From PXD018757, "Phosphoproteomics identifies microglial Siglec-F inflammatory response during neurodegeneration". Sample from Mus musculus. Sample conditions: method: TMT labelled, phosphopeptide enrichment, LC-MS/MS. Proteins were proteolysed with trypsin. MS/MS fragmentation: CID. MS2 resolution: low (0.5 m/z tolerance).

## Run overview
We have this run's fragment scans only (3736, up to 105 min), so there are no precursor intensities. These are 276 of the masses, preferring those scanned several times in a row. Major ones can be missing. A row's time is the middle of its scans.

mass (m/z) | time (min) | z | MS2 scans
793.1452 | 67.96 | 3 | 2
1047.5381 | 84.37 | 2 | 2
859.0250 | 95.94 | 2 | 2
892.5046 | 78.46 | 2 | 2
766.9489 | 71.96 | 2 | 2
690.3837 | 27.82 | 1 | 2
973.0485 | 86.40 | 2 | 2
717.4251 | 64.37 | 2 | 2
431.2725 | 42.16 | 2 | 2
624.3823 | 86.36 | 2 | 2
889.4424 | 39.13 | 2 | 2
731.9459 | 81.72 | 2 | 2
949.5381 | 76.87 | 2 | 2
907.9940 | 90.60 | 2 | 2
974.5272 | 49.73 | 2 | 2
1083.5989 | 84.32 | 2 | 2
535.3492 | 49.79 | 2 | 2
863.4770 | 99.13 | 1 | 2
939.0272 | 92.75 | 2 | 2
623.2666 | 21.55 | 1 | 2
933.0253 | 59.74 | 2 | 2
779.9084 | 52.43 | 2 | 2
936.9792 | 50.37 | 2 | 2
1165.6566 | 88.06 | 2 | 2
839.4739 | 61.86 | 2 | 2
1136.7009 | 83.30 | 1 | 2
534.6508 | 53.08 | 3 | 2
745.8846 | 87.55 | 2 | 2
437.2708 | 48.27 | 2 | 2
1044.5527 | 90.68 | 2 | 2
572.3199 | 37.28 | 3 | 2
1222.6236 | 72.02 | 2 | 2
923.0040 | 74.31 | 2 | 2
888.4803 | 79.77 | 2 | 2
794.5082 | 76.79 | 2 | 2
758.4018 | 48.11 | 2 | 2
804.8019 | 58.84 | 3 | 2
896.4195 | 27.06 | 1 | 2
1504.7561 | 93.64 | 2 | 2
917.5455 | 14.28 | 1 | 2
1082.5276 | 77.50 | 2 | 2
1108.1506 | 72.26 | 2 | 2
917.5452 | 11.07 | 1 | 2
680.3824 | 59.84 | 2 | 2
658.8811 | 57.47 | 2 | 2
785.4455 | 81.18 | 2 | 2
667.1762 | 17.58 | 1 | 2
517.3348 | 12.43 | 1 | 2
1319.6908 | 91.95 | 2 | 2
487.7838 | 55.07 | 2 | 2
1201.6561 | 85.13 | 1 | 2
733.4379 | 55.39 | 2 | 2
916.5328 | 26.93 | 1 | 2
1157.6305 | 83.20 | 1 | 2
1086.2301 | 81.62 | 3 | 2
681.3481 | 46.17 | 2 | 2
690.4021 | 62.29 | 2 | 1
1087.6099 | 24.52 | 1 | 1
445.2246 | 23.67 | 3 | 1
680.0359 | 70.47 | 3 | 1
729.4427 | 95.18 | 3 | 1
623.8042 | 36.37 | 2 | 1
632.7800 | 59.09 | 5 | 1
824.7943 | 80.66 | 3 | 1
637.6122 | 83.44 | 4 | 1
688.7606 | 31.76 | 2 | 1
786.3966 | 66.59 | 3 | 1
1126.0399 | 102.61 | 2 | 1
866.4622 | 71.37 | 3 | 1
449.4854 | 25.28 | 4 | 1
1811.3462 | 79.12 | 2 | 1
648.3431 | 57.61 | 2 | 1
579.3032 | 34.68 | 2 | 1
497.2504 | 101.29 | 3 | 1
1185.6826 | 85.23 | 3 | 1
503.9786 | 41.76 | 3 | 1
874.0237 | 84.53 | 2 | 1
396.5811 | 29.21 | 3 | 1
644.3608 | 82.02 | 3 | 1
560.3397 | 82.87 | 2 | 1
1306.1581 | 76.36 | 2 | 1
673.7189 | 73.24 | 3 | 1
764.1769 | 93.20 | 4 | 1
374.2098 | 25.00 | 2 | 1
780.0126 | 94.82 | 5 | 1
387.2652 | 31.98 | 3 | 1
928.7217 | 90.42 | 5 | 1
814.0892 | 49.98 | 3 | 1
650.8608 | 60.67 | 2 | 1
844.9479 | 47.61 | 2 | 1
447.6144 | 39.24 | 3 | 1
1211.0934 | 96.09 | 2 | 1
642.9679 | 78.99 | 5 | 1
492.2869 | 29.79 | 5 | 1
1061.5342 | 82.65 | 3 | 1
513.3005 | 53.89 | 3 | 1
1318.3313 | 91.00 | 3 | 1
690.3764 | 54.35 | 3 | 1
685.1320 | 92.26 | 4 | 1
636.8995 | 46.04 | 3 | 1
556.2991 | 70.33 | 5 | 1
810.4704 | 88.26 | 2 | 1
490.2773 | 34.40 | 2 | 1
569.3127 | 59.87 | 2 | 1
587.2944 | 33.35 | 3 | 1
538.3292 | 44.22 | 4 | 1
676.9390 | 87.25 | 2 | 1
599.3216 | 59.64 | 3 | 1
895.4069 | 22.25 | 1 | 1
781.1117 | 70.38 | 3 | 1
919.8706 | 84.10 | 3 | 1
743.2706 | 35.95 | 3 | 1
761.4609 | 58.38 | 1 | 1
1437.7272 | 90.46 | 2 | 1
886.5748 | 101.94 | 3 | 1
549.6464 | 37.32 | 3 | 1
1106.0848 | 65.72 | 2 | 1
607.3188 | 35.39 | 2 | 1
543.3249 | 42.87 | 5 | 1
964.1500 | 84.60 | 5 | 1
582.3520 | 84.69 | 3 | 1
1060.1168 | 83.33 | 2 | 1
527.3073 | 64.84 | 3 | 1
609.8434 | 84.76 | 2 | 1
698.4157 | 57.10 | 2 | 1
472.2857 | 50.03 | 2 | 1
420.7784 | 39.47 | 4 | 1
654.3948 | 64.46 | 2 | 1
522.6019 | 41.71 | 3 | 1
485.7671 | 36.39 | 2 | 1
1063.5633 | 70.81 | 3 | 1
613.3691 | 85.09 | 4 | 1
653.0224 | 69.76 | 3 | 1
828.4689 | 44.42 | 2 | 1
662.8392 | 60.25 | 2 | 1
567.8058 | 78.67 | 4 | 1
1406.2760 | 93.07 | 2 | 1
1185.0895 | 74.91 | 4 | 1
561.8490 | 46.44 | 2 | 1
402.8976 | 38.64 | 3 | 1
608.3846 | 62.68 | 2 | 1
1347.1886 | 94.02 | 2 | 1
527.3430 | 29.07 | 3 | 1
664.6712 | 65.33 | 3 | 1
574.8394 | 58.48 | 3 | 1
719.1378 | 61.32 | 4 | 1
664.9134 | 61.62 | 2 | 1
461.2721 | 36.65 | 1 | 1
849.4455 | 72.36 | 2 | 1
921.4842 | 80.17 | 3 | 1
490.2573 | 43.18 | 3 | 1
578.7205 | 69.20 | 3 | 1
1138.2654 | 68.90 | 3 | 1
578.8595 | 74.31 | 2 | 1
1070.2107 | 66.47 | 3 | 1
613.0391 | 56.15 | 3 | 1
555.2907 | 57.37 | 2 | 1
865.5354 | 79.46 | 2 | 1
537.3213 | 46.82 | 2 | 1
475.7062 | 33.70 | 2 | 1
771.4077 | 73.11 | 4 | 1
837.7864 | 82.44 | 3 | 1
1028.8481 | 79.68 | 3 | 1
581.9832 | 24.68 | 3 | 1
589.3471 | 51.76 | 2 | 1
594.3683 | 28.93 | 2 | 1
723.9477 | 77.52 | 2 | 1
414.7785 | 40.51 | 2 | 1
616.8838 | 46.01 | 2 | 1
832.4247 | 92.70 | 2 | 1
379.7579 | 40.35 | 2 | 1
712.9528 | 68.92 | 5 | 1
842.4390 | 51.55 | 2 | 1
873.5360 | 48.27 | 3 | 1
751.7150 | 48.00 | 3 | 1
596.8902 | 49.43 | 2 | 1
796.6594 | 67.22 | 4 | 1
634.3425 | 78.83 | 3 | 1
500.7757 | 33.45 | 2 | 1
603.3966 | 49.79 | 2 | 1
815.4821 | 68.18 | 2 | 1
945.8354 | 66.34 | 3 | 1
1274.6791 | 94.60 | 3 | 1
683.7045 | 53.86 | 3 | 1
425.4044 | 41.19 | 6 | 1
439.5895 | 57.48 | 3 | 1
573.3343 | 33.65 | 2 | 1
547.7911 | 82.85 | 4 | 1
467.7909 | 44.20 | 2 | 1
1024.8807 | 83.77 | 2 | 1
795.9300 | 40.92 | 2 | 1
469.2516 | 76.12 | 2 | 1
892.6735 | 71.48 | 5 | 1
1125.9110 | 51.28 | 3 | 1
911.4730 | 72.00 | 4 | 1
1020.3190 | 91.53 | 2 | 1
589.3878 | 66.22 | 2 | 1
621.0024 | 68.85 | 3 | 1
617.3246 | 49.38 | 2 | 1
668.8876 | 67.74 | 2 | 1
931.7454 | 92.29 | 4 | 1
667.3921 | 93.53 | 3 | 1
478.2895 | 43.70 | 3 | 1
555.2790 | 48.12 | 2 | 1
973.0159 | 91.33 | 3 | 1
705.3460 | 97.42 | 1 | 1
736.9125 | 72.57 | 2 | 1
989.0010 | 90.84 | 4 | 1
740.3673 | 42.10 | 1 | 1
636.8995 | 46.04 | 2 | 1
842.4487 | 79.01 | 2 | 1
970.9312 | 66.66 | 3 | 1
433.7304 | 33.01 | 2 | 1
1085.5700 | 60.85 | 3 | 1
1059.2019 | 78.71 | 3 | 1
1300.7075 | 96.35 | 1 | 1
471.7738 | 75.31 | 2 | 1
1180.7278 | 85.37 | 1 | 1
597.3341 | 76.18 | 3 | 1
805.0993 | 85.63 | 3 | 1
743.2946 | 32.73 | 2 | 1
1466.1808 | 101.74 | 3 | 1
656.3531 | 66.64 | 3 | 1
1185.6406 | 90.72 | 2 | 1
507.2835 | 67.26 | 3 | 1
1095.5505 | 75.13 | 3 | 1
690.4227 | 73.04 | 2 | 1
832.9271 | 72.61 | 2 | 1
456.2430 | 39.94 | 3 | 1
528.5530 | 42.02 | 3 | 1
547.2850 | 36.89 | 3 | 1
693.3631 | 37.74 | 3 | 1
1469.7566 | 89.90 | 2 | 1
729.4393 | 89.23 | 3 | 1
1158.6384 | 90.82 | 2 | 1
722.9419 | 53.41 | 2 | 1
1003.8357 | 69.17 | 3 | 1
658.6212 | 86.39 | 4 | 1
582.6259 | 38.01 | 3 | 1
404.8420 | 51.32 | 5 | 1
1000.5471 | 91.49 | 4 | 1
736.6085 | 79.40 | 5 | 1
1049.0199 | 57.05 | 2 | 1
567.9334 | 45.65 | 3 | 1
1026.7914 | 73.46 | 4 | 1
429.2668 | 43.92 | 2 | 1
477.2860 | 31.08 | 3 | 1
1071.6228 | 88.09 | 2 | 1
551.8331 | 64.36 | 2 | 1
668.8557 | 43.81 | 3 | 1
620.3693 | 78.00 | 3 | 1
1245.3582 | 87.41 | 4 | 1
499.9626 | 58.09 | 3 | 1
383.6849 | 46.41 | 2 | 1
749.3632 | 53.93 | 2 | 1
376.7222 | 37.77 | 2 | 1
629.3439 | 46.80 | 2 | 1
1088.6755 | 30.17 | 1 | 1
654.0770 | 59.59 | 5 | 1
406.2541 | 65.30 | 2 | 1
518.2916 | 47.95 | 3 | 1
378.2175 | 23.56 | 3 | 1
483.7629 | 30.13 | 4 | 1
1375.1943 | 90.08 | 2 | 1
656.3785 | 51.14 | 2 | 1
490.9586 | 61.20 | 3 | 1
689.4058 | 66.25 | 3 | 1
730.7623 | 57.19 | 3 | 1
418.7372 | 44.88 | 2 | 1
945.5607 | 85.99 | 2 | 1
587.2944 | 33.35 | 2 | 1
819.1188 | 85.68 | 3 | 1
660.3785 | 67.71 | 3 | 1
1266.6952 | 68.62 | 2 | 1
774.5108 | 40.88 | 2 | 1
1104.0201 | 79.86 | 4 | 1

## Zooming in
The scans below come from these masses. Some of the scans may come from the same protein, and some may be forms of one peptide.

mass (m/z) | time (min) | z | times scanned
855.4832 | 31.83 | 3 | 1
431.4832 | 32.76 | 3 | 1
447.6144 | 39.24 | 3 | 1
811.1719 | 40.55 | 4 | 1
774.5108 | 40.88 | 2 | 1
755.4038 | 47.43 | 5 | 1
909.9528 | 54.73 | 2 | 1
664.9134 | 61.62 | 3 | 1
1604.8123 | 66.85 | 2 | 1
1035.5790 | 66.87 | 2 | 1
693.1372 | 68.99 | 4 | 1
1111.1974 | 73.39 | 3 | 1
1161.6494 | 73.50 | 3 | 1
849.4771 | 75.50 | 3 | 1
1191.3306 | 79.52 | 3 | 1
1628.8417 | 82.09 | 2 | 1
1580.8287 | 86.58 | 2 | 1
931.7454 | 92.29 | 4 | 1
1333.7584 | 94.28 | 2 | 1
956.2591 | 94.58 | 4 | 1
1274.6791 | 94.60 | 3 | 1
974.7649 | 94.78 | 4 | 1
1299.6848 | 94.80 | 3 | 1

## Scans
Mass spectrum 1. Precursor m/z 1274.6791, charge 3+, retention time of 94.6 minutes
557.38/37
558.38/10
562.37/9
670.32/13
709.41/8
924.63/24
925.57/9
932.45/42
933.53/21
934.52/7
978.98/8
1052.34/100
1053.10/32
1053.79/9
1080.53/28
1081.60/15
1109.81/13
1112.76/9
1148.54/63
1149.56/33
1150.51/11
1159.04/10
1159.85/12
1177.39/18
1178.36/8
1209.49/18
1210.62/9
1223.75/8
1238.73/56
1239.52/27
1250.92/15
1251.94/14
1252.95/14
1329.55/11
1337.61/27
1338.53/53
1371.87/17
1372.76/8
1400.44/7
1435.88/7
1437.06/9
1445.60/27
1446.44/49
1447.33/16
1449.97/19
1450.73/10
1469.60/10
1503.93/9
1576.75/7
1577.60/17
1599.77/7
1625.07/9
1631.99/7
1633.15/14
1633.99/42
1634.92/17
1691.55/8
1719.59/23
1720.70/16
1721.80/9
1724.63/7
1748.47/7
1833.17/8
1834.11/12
Best candidate: [+229.1629]-VIDIFDTDGNGEVDFK[+229.1629]EFIEGVSQFSVK[+229.1629] 99%
Annotation: b3+ at 557.38, b3+ M+1 at 558.38, y3+ at 562.37, b4+ at 670.32, y4+ at 709.41, y6+ or y21-H2O+++ at 924.63, b6+ at 932.45, b6+ M+1 at 933.53, y14++ at 1052.34, y8+ at 1080.53, y8+ M+1 at 1081.60, y15++ at 1109.81, b16++ at 1112.76, b8+ at 1148.54, b8+ M+1 at 1149.56, y16++ at 1159.04, y9+ at 1209.49, y9+ M+1 at 1210.62, y17++ at 1223.75, b18++ at 1250.92, y20++ at 1337.61, b20++ at 1371.87, b21++ at 1400.44, y22++ at 1445.60, b22++ at 1449.97, y11+ at 1469.60, y25++ at 1633.15, b14+ at 1719.59, b14+ M+1 at 1720.70

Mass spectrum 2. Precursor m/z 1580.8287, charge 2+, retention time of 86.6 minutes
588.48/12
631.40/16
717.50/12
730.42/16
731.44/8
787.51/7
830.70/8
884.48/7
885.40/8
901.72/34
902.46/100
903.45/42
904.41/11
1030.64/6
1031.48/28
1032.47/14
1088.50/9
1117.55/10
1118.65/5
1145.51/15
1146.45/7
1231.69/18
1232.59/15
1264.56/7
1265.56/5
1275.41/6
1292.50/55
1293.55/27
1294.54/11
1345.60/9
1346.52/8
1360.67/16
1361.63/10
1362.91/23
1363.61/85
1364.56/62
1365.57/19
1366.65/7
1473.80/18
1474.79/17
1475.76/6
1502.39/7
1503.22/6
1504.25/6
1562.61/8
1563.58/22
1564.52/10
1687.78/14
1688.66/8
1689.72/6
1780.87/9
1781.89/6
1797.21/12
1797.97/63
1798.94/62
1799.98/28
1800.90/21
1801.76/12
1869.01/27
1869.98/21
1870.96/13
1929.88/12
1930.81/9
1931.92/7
Best candidate: [+229.1629]-DATNVGDEGGFAPNILENSEALELVK[+229.1629] 99%
Annotation: y3+ at 588.48, b4+ at 631.40, y4+ at 717.50, b5+ at 730.42, b5+ M+1 at 731.44, b6+ at 787.51, y5+ at 830.70, b7-NH3+ at 885.40, y6+ at 901.72, b7+ at 902.46, b7+ M+1 at 903.45, y7+ at 1030.64, b8+ at 1031.48, b8+ M+1 at 1032.47, b9+ at 1088.50, y8+ or a10+ at 1117.55, b10+ at 1145.51, b10+ M+1 at 1146.45, y9+ at 1231.69, y9+ M+1 at 1232.59, a11+ at 1264.56, b11-NH3+ at 1275.41, b11+ at 1292.50, b11+ M+1 at 1293.55, b12-H2O+ at 1345.60, y10+ at 1360.67, y10+ M+1 at 1361.63, b12+ at 1363.61, b12+ M+1 at 1364.56, y11+ at 1473.80, y11+ M+1 at 1474.79, b15+ at 1687.78, b15+ M+1 at 1688.66, y14+ at 1797.97, y14+ M+1 at 1798.94, b16+ at 1800.90, b16+ M+1 at 1801.76, y15+ at 1869.01, y15+ M+1 at 1869.98, b17+ at 1929.88, b17+ M+1 at 1930.81

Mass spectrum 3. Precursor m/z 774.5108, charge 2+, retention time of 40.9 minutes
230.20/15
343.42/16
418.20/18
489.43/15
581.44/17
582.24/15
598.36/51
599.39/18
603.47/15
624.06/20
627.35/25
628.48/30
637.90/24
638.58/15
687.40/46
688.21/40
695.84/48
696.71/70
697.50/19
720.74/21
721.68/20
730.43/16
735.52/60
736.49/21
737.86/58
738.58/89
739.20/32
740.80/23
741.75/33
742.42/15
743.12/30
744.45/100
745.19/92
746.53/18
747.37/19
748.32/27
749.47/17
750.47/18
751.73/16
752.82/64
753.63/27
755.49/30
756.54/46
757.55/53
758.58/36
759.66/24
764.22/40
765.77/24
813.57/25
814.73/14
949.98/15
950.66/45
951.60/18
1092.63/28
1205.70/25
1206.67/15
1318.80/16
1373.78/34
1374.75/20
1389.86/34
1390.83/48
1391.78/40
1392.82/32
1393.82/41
Best candidate: [+229.1629]-LLK[+229.1629]HPNIVR 99%
Annotation: b1+ at 343.42, y5-NH3+ or b6++ at 581.44, y5+ at 598.36, y5+ M+1 at 599.39, y8++ at 603.47, b7++ at 637.90, y6+ at 735.52, y6+ M+1 at 736.49, p-H2O++ at 765.77, b3+ at 813.57, b3+ M+1 at 814.73, b4+ at 950.66, b4+ M+1 at 951.60, y7+ at 1092.63, y8+ at 1205.70, y8+ M+1 at 1206.67, b8+ at 1373.78, b8+ M+1 at 1374.75

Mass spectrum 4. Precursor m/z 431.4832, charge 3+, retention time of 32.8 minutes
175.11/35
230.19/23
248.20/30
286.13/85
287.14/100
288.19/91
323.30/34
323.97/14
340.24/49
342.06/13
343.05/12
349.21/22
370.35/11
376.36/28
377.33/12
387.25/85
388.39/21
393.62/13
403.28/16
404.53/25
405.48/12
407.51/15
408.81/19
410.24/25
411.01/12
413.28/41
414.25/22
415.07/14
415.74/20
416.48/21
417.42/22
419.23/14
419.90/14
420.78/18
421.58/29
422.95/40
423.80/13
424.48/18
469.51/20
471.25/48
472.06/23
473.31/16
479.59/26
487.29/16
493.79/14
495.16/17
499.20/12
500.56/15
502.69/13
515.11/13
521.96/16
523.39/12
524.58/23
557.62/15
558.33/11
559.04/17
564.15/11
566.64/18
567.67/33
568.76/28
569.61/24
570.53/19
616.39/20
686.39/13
Best candidate: unassigned

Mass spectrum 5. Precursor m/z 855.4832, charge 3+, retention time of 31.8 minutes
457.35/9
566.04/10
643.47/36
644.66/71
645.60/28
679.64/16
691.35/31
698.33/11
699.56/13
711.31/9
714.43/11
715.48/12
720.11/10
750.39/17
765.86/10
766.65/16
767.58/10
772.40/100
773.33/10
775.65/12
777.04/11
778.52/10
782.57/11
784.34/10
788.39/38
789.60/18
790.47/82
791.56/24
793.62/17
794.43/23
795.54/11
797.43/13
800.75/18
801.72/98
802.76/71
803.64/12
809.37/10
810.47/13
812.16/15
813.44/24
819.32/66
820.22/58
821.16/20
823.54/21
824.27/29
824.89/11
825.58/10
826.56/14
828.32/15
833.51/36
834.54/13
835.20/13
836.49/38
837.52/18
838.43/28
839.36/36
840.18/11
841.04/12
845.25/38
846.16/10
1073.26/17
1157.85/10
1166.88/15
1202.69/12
Best candidate: unknown

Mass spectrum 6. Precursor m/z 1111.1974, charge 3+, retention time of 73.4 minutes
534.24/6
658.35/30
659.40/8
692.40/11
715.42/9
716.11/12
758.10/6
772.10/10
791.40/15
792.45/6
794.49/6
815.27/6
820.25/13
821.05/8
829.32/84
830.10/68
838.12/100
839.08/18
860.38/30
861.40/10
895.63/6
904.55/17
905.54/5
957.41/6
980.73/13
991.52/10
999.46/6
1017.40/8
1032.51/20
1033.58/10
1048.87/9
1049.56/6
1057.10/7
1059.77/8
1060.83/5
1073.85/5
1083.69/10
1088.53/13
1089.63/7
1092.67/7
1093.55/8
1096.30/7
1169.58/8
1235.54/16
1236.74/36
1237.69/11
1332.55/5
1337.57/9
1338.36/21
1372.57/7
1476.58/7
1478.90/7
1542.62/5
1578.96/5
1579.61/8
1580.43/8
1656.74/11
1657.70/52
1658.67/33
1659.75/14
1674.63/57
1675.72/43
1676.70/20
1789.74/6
Best candidate: [+229.1629]-FWEVISDEHGIDPTGSYHGDSDLQLER 99%
Annotation: y5+ at 658.35, y5+ M+1 at 659.40, b3+ at 692.40, b10++ at 715.42, b11++ at 772.10, b4+ at 791.40, b4+ M+1 at 792.45, y15++ at 838.12, y7+ at 860.38, y7+ M+1 at 861.40, y16++ at 895.63, b5+ at 904.55, b5+ M+1 at 905.54, y18++ at 980.73, b6+ at 991.52, y9+ at 1032.51, y9+ M+1 at 1033.58, y19++ at 1048.87, b7-H2O+ at 1088.53, b7-H2O+ M+1 at 1089.63, y10+ at 1169.58, b8+ at 1235.54, b20++ at 1236.74, y11+ at 1332.55, b22++ at 1337.57, b9+ at 1372.57, y13+ at 1476.58, b11+ at 1542.62, y15-H2O+ at 1656.74, b12+ at 1657.70, b12+ M+1 at 1658.67, y15+ at 1674.63, y15+ M+1 at 1675.72, y16+ at 1789.74

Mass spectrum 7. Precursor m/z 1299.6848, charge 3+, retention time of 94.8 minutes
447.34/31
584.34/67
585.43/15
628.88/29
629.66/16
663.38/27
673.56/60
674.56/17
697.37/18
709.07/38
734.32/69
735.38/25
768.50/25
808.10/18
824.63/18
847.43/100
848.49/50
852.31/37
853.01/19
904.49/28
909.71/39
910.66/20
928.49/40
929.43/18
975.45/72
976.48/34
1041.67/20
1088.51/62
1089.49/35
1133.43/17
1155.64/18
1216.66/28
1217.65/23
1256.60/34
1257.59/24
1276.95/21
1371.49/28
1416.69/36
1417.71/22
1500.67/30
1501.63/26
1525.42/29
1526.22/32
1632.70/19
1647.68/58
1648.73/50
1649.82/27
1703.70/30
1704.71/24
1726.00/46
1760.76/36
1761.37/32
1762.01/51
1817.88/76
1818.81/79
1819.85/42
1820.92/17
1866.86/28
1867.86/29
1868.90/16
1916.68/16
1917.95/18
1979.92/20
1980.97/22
Best candidate: [+229.1629]-FQSAAIGALQEASEAYLVGLFEDTNLC[+57.0215]AIHAK[+229.1629] with an M+1 precursor 65% or [+229.1629]-FQSAAIGALQEASEAYLVGLFEDTN[+0.9840]LC[+57.0215]AIHAK[+229.1629] 5%
Annotation, assuming the first: y2+ at 447.34, y3+ at 584.34, y3+ M+1 at 585.43, y9++ at 628.88, b4+ at 663.38, y4+ at 697.37, b5+ at 734.32, b5+ M+1 at 735.38, y5+ at 768.50, y12++ at 824.63, b6+ at 847.43, b6+ M+1 at 848.49, b7+ at 904.49, y6+ at 928.49, y6+ M+1 at 929.43, b8+ at 975.45, b8+ M+1 at 976.48, y7+ at 1041.67, b9+ at 1088.51, b9+ M+1 at 1089.49, y8+ at 1155.64, b10+ at 1216.66, b10+ M+1 at 1217.65, y9+ at 1256.60, y9+ M+1 at 1257.59, b24++ or y10+ at 1371.49, b12+ at 1416.69, b12+ M+1 at 1417.71, y11+ at 1500.67, y11+ M+1 at 1501.63, y26++ at 1525.42, b14+ at 1632.70, y12+ at 1647.68, y12+ M+1 at 1648.73, b15+ at 1703.70, b15+ M+1 at 1704.71, b31++ at 1761.37, y14+ at 1817.88, y14+ M+1 at 1818.81, b16+ at 1866.86, b16+ M+1 at 1867.86, b17+ at 1979.92, b17+ M+1 at 1980.97

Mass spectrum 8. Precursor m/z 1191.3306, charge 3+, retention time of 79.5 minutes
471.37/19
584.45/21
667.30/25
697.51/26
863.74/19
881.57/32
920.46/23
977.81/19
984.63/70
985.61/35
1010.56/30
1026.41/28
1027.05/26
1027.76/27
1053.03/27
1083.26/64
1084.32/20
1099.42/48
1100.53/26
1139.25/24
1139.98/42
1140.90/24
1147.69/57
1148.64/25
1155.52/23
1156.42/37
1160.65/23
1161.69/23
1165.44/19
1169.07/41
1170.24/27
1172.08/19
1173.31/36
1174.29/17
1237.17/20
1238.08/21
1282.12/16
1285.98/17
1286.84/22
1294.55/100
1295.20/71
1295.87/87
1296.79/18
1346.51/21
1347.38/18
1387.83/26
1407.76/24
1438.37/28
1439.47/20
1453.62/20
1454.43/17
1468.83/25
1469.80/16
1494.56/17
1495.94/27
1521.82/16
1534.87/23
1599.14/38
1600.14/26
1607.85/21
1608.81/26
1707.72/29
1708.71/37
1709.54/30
Best candidate: [+229.1629]-QLLLTADDRVNPC[+57.0215]IGGVILFHETLYQK[+229.1629] 99%
Annotation: b2+ at 471.37, b3+ at 584.45, y3+ at 667.30, b4+ at 697.51, b13++ or y20+++ at 863.74, y5+ at 881.57, b7+ at 984.63, b7+ M+1 at 985.61, y6+ at 1010.56, b17++ at 1027.05, y16++ at 1053.03, b18++ at 1083.26, b19++ at 1139.98, y7+ at 1147.69, y7+ M+1 at 1148.64, y19++ at 1237.17, b21++ at 1282.12, y20++ or y8+ at 1294.55, b22++ at 1346.51, y22++ or b23-H2O++ at 1387.83, y9+ at 1407.76, y23++ at 1438.37, b24++ at 1453.62, b11+ at 1468.83, b11+ M+1 at 1469.80, b25++ at 1534.87, b26++ at 1599.14, y26++ at 1607.85

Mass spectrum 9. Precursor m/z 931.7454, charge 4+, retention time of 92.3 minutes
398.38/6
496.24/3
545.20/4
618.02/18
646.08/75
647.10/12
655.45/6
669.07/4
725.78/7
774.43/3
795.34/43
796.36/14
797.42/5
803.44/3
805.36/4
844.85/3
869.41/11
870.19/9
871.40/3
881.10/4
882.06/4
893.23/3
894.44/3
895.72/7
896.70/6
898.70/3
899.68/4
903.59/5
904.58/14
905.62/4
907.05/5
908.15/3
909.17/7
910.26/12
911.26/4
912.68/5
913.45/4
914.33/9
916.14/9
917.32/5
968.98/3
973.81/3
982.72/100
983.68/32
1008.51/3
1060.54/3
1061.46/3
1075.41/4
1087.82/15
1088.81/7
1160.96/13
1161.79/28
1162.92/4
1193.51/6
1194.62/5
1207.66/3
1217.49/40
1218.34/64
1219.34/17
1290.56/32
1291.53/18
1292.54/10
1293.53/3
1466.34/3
Best candidate: [+229.1629]-AEDASK[+229.1629]FELC[+57.0215]QLLPLFLPPTTVPPEC[+57.0215]HR 99%
Annotation: y6++ at 398.38, b3+ at 545.20, y11++ at 646.08, y6+ at 795.34, y6+ M+1 at 796.36, b11++ at 869.41, y15++ at 881.10, y7+ at 894.44, b13++ at 982.72, b6+ at 1060.54, b15++ at 1087.82, b16++ at 1160.96, y10+ at 1193.51, b7+ at 1207.66, b17++ at 1217.49, y11+ at 1290.56, y11+ M+1 at 1291.53

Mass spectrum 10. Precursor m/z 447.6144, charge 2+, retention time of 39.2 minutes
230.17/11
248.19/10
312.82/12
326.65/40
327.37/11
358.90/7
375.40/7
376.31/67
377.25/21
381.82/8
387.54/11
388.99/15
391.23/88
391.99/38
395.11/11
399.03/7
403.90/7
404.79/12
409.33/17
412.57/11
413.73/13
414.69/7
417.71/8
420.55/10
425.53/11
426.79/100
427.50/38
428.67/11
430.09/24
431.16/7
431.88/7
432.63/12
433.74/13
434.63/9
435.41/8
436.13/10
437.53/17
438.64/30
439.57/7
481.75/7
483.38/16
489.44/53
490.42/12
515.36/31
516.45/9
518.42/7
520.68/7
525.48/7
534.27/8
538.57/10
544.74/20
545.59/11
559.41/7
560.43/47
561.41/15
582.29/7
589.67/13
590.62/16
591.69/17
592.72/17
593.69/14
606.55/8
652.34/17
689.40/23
Best candidate: not identified

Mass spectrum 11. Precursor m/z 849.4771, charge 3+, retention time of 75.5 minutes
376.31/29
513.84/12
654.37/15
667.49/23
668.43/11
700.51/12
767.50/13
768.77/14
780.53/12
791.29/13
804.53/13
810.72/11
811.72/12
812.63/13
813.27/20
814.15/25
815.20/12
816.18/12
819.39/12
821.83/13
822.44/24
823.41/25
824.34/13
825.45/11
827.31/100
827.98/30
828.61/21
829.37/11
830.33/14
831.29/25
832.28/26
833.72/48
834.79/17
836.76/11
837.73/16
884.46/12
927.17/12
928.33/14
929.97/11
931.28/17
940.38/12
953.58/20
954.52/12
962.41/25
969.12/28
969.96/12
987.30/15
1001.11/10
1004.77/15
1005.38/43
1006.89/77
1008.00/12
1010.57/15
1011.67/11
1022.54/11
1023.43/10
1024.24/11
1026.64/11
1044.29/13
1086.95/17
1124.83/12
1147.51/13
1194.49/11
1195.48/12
Compared with scan 8, this peptide measures about 1025.56 Da lighter. Shared peaks include that scan's y3+, y6+ and y7+. Moved by the same mass, divided by the ion's charge: scan 8's b22++ to 833.72 (b13++ here).
Best candidate: [+229.1629]-VNPC[+57.0215]IGGVILFHETLYQK[+229.1629] 99%
Annotation: y1+ at 376.31, y3+ at 667.49, y3+ M+1 at 668.43, b4+ or b11++ at 700.51, y4+ at 780.53, y11++ at 810.72, b13++ at 833.72, y6+ at 1010.57, y6+ M+1 at 1011.67, b8+ at 1026.64, y7+ at 1147.51

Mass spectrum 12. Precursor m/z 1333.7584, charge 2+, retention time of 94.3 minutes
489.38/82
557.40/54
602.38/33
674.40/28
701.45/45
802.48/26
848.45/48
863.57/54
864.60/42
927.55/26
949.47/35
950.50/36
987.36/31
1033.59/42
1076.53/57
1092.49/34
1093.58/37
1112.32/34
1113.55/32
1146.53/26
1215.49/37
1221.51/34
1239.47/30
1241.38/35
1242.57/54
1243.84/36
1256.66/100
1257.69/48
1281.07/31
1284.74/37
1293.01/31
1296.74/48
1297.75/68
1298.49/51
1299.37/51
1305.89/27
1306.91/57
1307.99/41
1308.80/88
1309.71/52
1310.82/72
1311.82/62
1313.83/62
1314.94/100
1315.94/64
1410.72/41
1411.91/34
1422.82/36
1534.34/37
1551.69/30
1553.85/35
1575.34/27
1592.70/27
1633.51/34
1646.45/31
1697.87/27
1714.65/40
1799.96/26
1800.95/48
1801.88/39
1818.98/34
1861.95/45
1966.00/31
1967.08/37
Best candidate: [+229.1629]-LVDGSLLTLDTYLGQFPDIK[+229.1629] 99%
Annotation: y2+ at 489.38, b3+ at 557.40, y4+ or b5+ at 701.45, y5+ at 848.45, b7+ at 927.55, y7+ at 1033.59, y8+ at 1146.53, b10+ at 1256.66, b10+ M+1 at 1257.69, y10+ at 1410.72, y10+ M+1 at 1411.91, b15+ at 1818.98, y15+ or b16+ at 1966.00

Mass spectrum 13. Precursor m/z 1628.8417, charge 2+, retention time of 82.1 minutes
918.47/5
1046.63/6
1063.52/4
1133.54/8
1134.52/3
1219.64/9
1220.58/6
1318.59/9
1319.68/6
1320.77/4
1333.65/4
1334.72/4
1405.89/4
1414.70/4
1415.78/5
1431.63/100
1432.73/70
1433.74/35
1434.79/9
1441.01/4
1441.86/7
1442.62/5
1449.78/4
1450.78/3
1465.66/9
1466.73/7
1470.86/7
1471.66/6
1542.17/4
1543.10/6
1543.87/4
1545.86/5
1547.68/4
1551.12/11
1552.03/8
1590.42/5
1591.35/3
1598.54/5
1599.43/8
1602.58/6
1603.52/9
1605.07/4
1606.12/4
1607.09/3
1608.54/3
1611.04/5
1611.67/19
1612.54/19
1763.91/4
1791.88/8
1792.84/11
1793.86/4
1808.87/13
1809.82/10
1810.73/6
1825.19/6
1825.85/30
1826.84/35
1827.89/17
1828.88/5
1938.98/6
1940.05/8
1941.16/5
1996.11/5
Best candidate: [+229.1629]-SGPFGQIFRPDNFVFGQSGAGNNWAK[+229.1629] 99%
Annotation: y6+ at 918.47, b8+ at 1063.52, y9+ at 1133.54, y9+ M+1 at 1134.52, b9+ at 1219.64, b9+ M+1 at 1220.58, y11+ at 1318.59, y11+ M+1 at 1319.68, b11-NH3+ at 1414.70, b11+ at 1431.63, b11+ M+1 at 1432.73, y12+ at 1465.66, y12+ M+1 at 1466.73, y25++ at 1470.86, b12+ at 1545.86, y13-NH3+ at 1547.68, a14+ at 1763.91, b14+ at 1791.88, b14+ M+1 at 1792.84, y15-NH3+ at 1808.87, y15-NH3+ M+1 at 1809.82, y15+ at 1825.85, y15+ M+1 at 1826.84, b15+ at 1938.98, b15+ M+1 at 1940.05, b16+ at 1996.11

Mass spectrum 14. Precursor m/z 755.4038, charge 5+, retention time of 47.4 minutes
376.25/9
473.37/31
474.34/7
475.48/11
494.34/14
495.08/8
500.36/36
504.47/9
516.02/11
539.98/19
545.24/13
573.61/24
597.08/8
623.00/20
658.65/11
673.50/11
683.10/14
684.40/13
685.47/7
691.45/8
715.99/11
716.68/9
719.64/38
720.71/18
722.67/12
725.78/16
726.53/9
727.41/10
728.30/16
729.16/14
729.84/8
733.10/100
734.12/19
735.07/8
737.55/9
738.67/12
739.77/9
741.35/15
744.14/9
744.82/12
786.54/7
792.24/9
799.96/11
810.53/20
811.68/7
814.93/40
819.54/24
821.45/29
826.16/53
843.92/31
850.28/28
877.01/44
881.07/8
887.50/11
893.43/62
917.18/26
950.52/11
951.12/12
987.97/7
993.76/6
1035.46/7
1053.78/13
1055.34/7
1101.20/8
Best candidate: [+229.1629]-AAQPPTETAESSQAEEEK[+229.1629]DAVDEAK[+229.1629]PK[+229.1629] 99%
Annotation: y1+ at 376.25, y2+ at 473.37, y2+ M+1 at 474.34, b3+ at 500.36, y5++ at 516.02, y7++ at 623.00, y9++ at 715.99, b14++ at 799.96, y18+++ at 893.43, b25+++ at 1101.20

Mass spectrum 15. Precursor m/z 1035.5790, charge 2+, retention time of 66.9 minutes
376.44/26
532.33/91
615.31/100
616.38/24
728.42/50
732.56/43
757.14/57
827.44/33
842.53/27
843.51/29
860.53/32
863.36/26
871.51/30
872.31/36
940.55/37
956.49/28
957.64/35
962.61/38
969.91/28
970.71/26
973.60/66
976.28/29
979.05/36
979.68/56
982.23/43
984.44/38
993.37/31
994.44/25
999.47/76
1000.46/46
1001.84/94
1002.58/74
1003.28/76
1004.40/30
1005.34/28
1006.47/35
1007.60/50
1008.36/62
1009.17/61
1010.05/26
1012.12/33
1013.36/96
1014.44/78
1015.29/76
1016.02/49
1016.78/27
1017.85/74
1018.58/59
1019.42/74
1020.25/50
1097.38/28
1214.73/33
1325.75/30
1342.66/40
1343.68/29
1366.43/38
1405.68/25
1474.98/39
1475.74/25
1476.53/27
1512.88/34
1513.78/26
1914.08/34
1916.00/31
Best candidate: [+42.0106]-ASQTQGIQQLLQAEK[+229.1629]R 99%
Annotation: y2+ at 532.33, b6+ at 615.31, b6+ M+1 at 616.38, b7+ at 728.42, y4+ at 732.56, y11++ at 757.14, y5-H2O+ at 842.53, y5-NH3+ at 843.51, y5+ at 860.53, y13++ at 871.51, a9+ or y6-NH3+ at 956.49, y6+ at 973.60, y15++ at 979.05, b9+ at 984.44, b10+ at 1097.38, y8+ at 1214.73, y9-NH3+ at 1325.75, y9+ at 1342.66, y9+ M+1 at 1343.68, y11+ at 1512.88, y11+ M+1 at 1513.78

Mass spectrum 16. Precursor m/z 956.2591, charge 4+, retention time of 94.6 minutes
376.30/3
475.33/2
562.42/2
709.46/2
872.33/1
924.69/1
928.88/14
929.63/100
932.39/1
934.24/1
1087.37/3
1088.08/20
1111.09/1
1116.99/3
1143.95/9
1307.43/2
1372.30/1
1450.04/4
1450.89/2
The same neutral mass as scan 1, at another charge and at about the same time. Recurring here: that scan's b22++, y3+ and y4+.
Best candidate: [+229.1629]-VIDIFDTDGNGEVDFK[+229.1629]EFIEGVSQFSVK[+229.1629] 90%
Annotation: y1+ at 376.30, y2+ at 475.33, y3+ at 562.42, y4+ at 709.46, b22++ at 1450.04

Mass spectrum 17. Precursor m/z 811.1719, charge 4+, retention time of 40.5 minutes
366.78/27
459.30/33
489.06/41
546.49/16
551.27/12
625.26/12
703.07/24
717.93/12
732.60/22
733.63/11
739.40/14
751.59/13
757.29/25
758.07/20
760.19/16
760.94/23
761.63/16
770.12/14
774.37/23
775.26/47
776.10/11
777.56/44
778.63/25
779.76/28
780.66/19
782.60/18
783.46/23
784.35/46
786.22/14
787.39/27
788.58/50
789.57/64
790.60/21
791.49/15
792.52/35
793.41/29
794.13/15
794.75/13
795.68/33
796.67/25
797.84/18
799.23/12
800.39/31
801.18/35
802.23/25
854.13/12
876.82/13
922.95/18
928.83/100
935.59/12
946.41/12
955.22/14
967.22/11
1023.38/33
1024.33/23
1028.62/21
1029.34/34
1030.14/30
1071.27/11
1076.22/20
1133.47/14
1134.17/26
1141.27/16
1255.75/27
Best candidate: [+229.1629]-NDGVK[+229.1629]ESSESTNTTIEDEDTK[+229.1629]VR 99%
Annotation: y4++ at 366.78, b2+ at 459.30, y6++ at 489.06, y7++ at 546.49, b6++ at 551.27, b9++ at 703.07, y4+ at 732.60, y4+ M+1 at 733.63, b12++ at 854.13, y21+++ at 928.83, b14++ at 955.22, b22+++ at 1023.38, y17++ at 1071.27, b16++ at 1076.22, b17++ at 1133.47, b19++ at 1255.75

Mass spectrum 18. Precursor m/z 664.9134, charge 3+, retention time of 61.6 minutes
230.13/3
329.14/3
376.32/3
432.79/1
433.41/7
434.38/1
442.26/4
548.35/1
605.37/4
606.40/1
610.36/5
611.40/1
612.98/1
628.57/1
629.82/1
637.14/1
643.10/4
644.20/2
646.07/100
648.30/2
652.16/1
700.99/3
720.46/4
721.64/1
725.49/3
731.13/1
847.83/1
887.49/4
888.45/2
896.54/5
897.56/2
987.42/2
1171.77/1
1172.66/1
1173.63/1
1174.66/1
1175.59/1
Best candidate: unassigned

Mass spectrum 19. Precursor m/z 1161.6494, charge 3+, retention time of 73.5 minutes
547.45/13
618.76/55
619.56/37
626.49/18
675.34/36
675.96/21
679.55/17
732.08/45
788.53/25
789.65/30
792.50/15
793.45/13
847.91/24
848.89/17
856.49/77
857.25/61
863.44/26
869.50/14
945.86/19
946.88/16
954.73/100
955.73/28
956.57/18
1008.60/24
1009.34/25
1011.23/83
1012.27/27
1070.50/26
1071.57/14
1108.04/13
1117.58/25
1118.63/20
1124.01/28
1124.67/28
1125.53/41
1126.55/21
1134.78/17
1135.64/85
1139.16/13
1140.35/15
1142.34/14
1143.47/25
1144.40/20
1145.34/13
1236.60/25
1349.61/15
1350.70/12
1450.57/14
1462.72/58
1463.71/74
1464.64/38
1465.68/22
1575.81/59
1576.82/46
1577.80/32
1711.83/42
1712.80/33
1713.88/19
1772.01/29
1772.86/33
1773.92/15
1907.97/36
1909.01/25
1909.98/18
Best candidate: [+229.1629]-HIAQLAGNSDLILPVPAFNVINGGSHAGNK[+229.1629] 90%
Annotation: b10++ at 618.76, b11++ at 675.34, b12++ at 732.08, b13++ at 788.53, b5+ at 792.50, y15-NH3++ or y15-H2O++ at 847.91, y15++ at 856.49, b6+ at 863.44, y17++ at 954.73, y18++ at 1011.23, y9+ at 1070.50, y9+ M+1 at 1071.57, y20++ at 1124.01, b10+ at 1236.60, b11+ at 1349.61, b11+ M+1 at 1350.70, b12+ at 1462.72, b13+ at 1575.81, b13+ M+1 at 1576.82, y15+ at 1711.83, y15+ M+1 at 1712.80, b15+ at 1772.01, b15+ M+1 at 1772.86, y17+ at 1907.97, y17+ M+1 at 1909.01

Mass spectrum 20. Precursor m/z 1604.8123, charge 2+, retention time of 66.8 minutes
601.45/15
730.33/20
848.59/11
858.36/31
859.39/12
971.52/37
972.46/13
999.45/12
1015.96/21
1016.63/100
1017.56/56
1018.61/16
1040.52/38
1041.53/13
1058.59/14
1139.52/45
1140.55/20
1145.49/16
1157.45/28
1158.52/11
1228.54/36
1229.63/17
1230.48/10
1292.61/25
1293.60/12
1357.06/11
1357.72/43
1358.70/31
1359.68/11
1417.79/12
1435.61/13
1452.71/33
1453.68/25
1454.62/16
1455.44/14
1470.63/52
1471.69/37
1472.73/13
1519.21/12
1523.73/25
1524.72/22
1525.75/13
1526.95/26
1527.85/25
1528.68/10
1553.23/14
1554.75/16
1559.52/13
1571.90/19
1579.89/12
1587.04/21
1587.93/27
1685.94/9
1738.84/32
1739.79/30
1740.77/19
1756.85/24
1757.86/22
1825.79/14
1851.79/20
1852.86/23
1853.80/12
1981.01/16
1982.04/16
Best candidate: [+229.1629]-AYHEQLSVAEITNAC[+57.0215]FEPANQMVK[+229.1629] 99%
Annotation: b4+ at 730.33, y5+ at 848.59, b5+ at 858.36, b5+ M+1 at 859.39, b6+ at 971.52, b6+ M+1 at 972.46, y7-NH3+ at 999.45, y7+ at 1016.63, y7+ M+1 at 1017.56, b7-H2O+ at 1040.52, b7+ at 1058.59, b8-H2O+ at 1139.52, y8+ at 1145.49, b8+ at 1157.45, b8+ M+1 at 1158.52, b9+ at 1228.54, b9+ M+1 at 1229.63, y9+ at 1292.61, y9+ M+1 at 1293.60, b10+ at 1357.72, b10+ M+1 at 1358.70, y10-NH3+ at 1435.61, y10+ at 1452.71, b11+ at 1470.63, b11+ M+1 at 1471.69, y11+ at 1523.73, y11+ M+1 at 1524.72, b12-NH3+ at 1554.75, b12+ at 1571.90, b13+ at 1685.94, y13+ at 1738.84, y13+ M+1 at 1739.79, b14+ at 1756.85, b14+ M+1 at 1757.86, y14+ at 1851.79, y14+ M+1 at 1852.86, y15+ at 1981.01, y15+ M+1 at 1982.04

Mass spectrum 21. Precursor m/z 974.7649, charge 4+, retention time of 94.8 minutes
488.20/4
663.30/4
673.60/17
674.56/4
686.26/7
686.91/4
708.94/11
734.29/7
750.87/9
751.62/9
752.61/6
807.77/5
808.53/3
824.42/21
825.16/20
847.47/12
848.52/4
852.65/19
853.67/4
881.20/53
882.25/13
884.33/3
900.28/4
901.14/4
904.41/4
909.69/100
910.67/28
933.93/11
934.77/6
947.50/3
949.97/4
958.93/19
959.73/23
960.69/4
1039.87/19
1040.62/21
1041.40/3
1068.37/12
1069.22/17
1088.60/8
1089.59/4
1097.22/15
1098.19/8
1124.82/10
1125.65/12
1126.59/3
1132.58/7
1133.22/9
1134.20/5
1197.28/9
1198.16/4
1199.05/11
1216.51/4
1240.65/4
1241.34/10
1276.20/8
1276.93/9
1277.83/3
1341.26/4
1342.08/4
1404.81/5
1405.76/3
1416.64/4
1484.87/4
Best candidate: [+229.1629]-FQSAAIGALQEASEAYLVGLFEDTNLC[+57.0215]AIHAK[+229.1629] 99%
Annotation: b4+ at 663.30, b11++ at 673.60, b12++ at 708.94, b5+ at 734.29, y11++ at 750.87, y12++ at 824.42, b6+ at 847.47, b6+ M+1 at 848.52, b15++ at 852.65, y13++ at 881.20, b7+ at 904.41, y14++ at 909.69, b16++ at 933.93, y15++ at 958.93, b18++ at 1039.87, b19++ at 1068.37, b9+ at 1088.60, b9+ M+1 at 1089.59, y17++ at 1097.22, y18++ at 1132.58, y19++ at 1197.28, b21++ at 1199.05, b10+ at 1216.51, y20++ at 1240.65, y21++ at 1276.20, y23++ at 1404.81, b12+ at 1416.64, b26++ at 1484.87

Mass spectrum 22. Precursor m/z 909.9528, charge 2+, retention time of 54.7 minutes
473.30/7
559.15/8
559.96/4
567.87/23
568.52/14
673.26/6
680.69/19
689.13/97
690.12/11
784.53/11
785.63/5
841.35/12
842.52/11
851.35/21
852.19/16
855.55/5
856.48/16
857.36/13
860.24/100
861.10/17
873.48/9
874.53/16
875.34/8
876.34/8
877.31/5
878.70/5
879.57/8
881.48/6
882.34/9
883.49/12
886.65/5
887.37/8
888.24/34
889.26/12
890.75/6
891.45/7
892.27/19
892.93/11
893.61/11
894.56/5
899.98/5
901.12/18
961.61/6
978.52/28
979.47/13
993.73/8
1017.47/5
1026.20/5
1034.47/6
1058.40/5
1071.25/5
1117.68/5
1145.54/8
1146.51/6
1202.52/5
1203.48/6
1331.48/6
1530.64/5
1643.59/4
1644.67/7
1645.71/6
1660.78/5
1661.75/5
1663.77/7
Best candidate: [+229.1629]-EQWSNC[+57.0215]PTIGQIR with an M+1 precursor 40%
Annotation: y4+ at 473.30, b3+ at 673.26, y7+ at 784.53, y7+ M+1 at 785.63, b5-H2O+ at 856.48, b5+ at 874.53, b5+ M+1 at 875.34, b6-NH3+ at 1017.47, b6+ at 1034.47, y9+ at 1058.40, y10+ at 1145.54, y10+ M+1 at 1146.51, y11+ at 1331.48, b11+ at 1530.64

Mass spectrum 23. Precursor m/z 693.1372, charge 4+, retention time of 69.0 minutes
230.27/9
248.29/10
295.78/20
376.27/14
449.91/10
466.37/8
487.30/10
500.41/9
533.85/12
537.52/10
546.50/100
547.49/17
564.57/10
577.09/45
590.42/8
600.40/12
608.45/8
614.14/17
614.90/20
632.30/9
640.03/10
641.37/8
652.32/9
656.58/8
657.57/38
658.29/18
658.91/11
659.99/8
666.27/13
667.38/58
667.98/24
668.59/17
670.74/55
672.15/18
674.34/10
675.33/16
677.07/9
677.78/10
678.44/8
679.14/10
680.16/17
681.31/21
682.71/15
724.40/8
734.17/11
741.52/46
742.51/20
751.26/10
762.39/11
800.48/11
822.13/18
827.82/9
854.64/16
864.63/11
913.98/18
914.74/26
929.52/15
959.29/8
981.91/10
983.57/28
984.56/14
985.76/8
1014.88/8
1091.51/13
Best candidate: [+229.1629]-VHYLEQQNK[+229.1629]EIEAEIQALR 99%
Annotation: b2+ at 466.37, y4+ at 487.30, b6++ at 500.41, b7++ at 564.57, b10+++ at 577.09, y5+ at 600.40, b12+++ at 657.57, y7+ at 800.48, y12++ at 822.13, b10++ at 864.63, y8+ at 929.52, y15++ at 1014.88

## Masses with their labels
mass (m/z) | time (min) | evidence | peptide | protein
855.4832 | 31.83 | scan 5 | not assigned | -
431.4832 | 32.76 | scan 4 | not assigned | -
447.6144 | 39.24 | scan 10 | not assigned | -
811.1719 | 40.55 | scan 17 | [+229.1629]-NDGVK[+229.1629]ESSESTNTTIEDEDTK[+229.1629]VR | Camk2a
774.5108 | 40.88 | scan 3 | [+229.1629]-LLK[+229.1629]HPNIVR | Camk2a (or a close relative)
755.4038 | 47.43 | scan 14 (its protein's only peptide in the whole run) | [+229.1629]-AAQPPTETAESSQAEEEK[+229.1629]DAVDEAK[+229.1629]PK[+229.1629] | Gap43 (rests on one peptide)
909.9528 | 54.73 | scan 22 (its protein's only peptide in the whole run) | [+229.1629]-EQWSNC[+57.0215]PTIGQIR with an M+1 precursor (only a guess) | Ctsb, if the peptide is right (rests on one peptide)
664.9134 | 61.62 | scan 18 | not assigned | -
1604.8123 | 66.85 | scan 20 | [+229.1629]-AYHEQLSVAEITNAC[+57.0215]FEPANQMVK[+229.1629] | Tuba1a (or a close relative)
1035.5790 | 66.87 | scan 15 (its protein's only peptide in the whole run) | [+42.0106]-ASQTQGIQQLLQAEK[+229.1629]R | Atp6v1g2 (rests on one peptide)
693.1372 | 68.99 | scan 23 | [+229.1629]-VHYLEQQNK[+229.1629]EIEAEIQALR | Nefm
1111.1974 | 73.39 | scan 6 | [+229.1629]-FWEVISDEHGIDPTGSYHGDSDLQLER | Tubb2a (or a close relative)
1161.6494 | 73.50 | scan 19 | [+229.1629]-HIAQLAGNSDLILPVPAFNVINGGSHAGNK[+229.1629] | Eno2
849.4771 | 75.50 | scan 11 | [+229.1629]-VNPC[+57.0215]IGGVILFHETLYQK[+229.1629] | Aldoa
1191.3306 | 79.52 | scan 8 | [+229.1629]-QLLLTADDRVNPC[+57.0215]IGGVILFHETLYQK[+229.1629] | Aldoa
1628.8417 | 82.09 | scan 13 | [+229.1629]-SGPFGQIFRPDNFVFGQSGAGNNWAK[+229.1629] | Tubb2a (or a close relative)
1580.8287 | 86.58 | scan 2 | [+229.1629]-DATNVGDEGGFAPNILENSEALELVK[+229.1629] | Eno2
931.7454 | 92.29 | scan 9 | [+229.1629]-AEDASK[+229.1629]FELC[+57.0215]QLLPLFLPPTTVPPEC[+57.0215]HR | Ncdn
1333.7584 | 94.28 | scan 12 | [+229.1629]-LVDGSLLTLDTYLGQFPDIK[+229.1629] | Amph
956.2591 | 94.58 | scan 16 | [+229.1629]-VIDIFDTDGNGEVDFK[+229.1629]EFIEGVSQFSVK[+229.1629] | Ppp3r1
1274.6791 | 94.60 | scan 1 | [+229.1629]-VIDIFDTDGNGEVDFK[+229.1629]EFIEGVSQFSVK[+229.1629] | Ppp3r1
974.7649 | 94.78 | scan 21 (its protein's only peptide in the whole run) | [+229.1629]-FQSAAIGALQEASEAYLVGLFEDTNLC[+57.0215]AIHAK[+229.1629] | H3-3a (or a close relative) (rests on one peptide)
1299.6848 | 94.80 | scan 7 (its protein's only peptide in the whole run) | [+229.1629]-FQSAAIGALQEASEAYLVGLFEDTNLC[+57.0215]AIHAK[+229.1629] with an M+1 precursor (uncertain) | H3-3a (or a close relative), if the peptide is right (rests on one peptide)

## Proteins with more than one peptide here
- Scans 2 and 19: 2 peptides of Gamma-enolase (Eno2, P17183). These scans cover residues 133-162 and 203-228 of its 434 residues.
- Scans 3 and 17: 2 peptides of Calcium/calmodulin-dependent protein kinase type II subunit alpha (Camk2a, P11798). These scans cover residues 66-74 and 324-346 of its 478 residues. 1 of the peptides could also come from a close relative.
- Scans 6 and 13: 2 peptides of Tubulin beta-2A chain (Tubb2a, Q7TMM9). These scans cover residues 20-46 and 78-103 of its 445 residues. Each could also come from a close relative.
- Scans 8 and 11: 2 peptides of Fructose-bisphosphate aldolase A (Aldoa, P05064). These scans cover residues 61-87 of its 364 residues.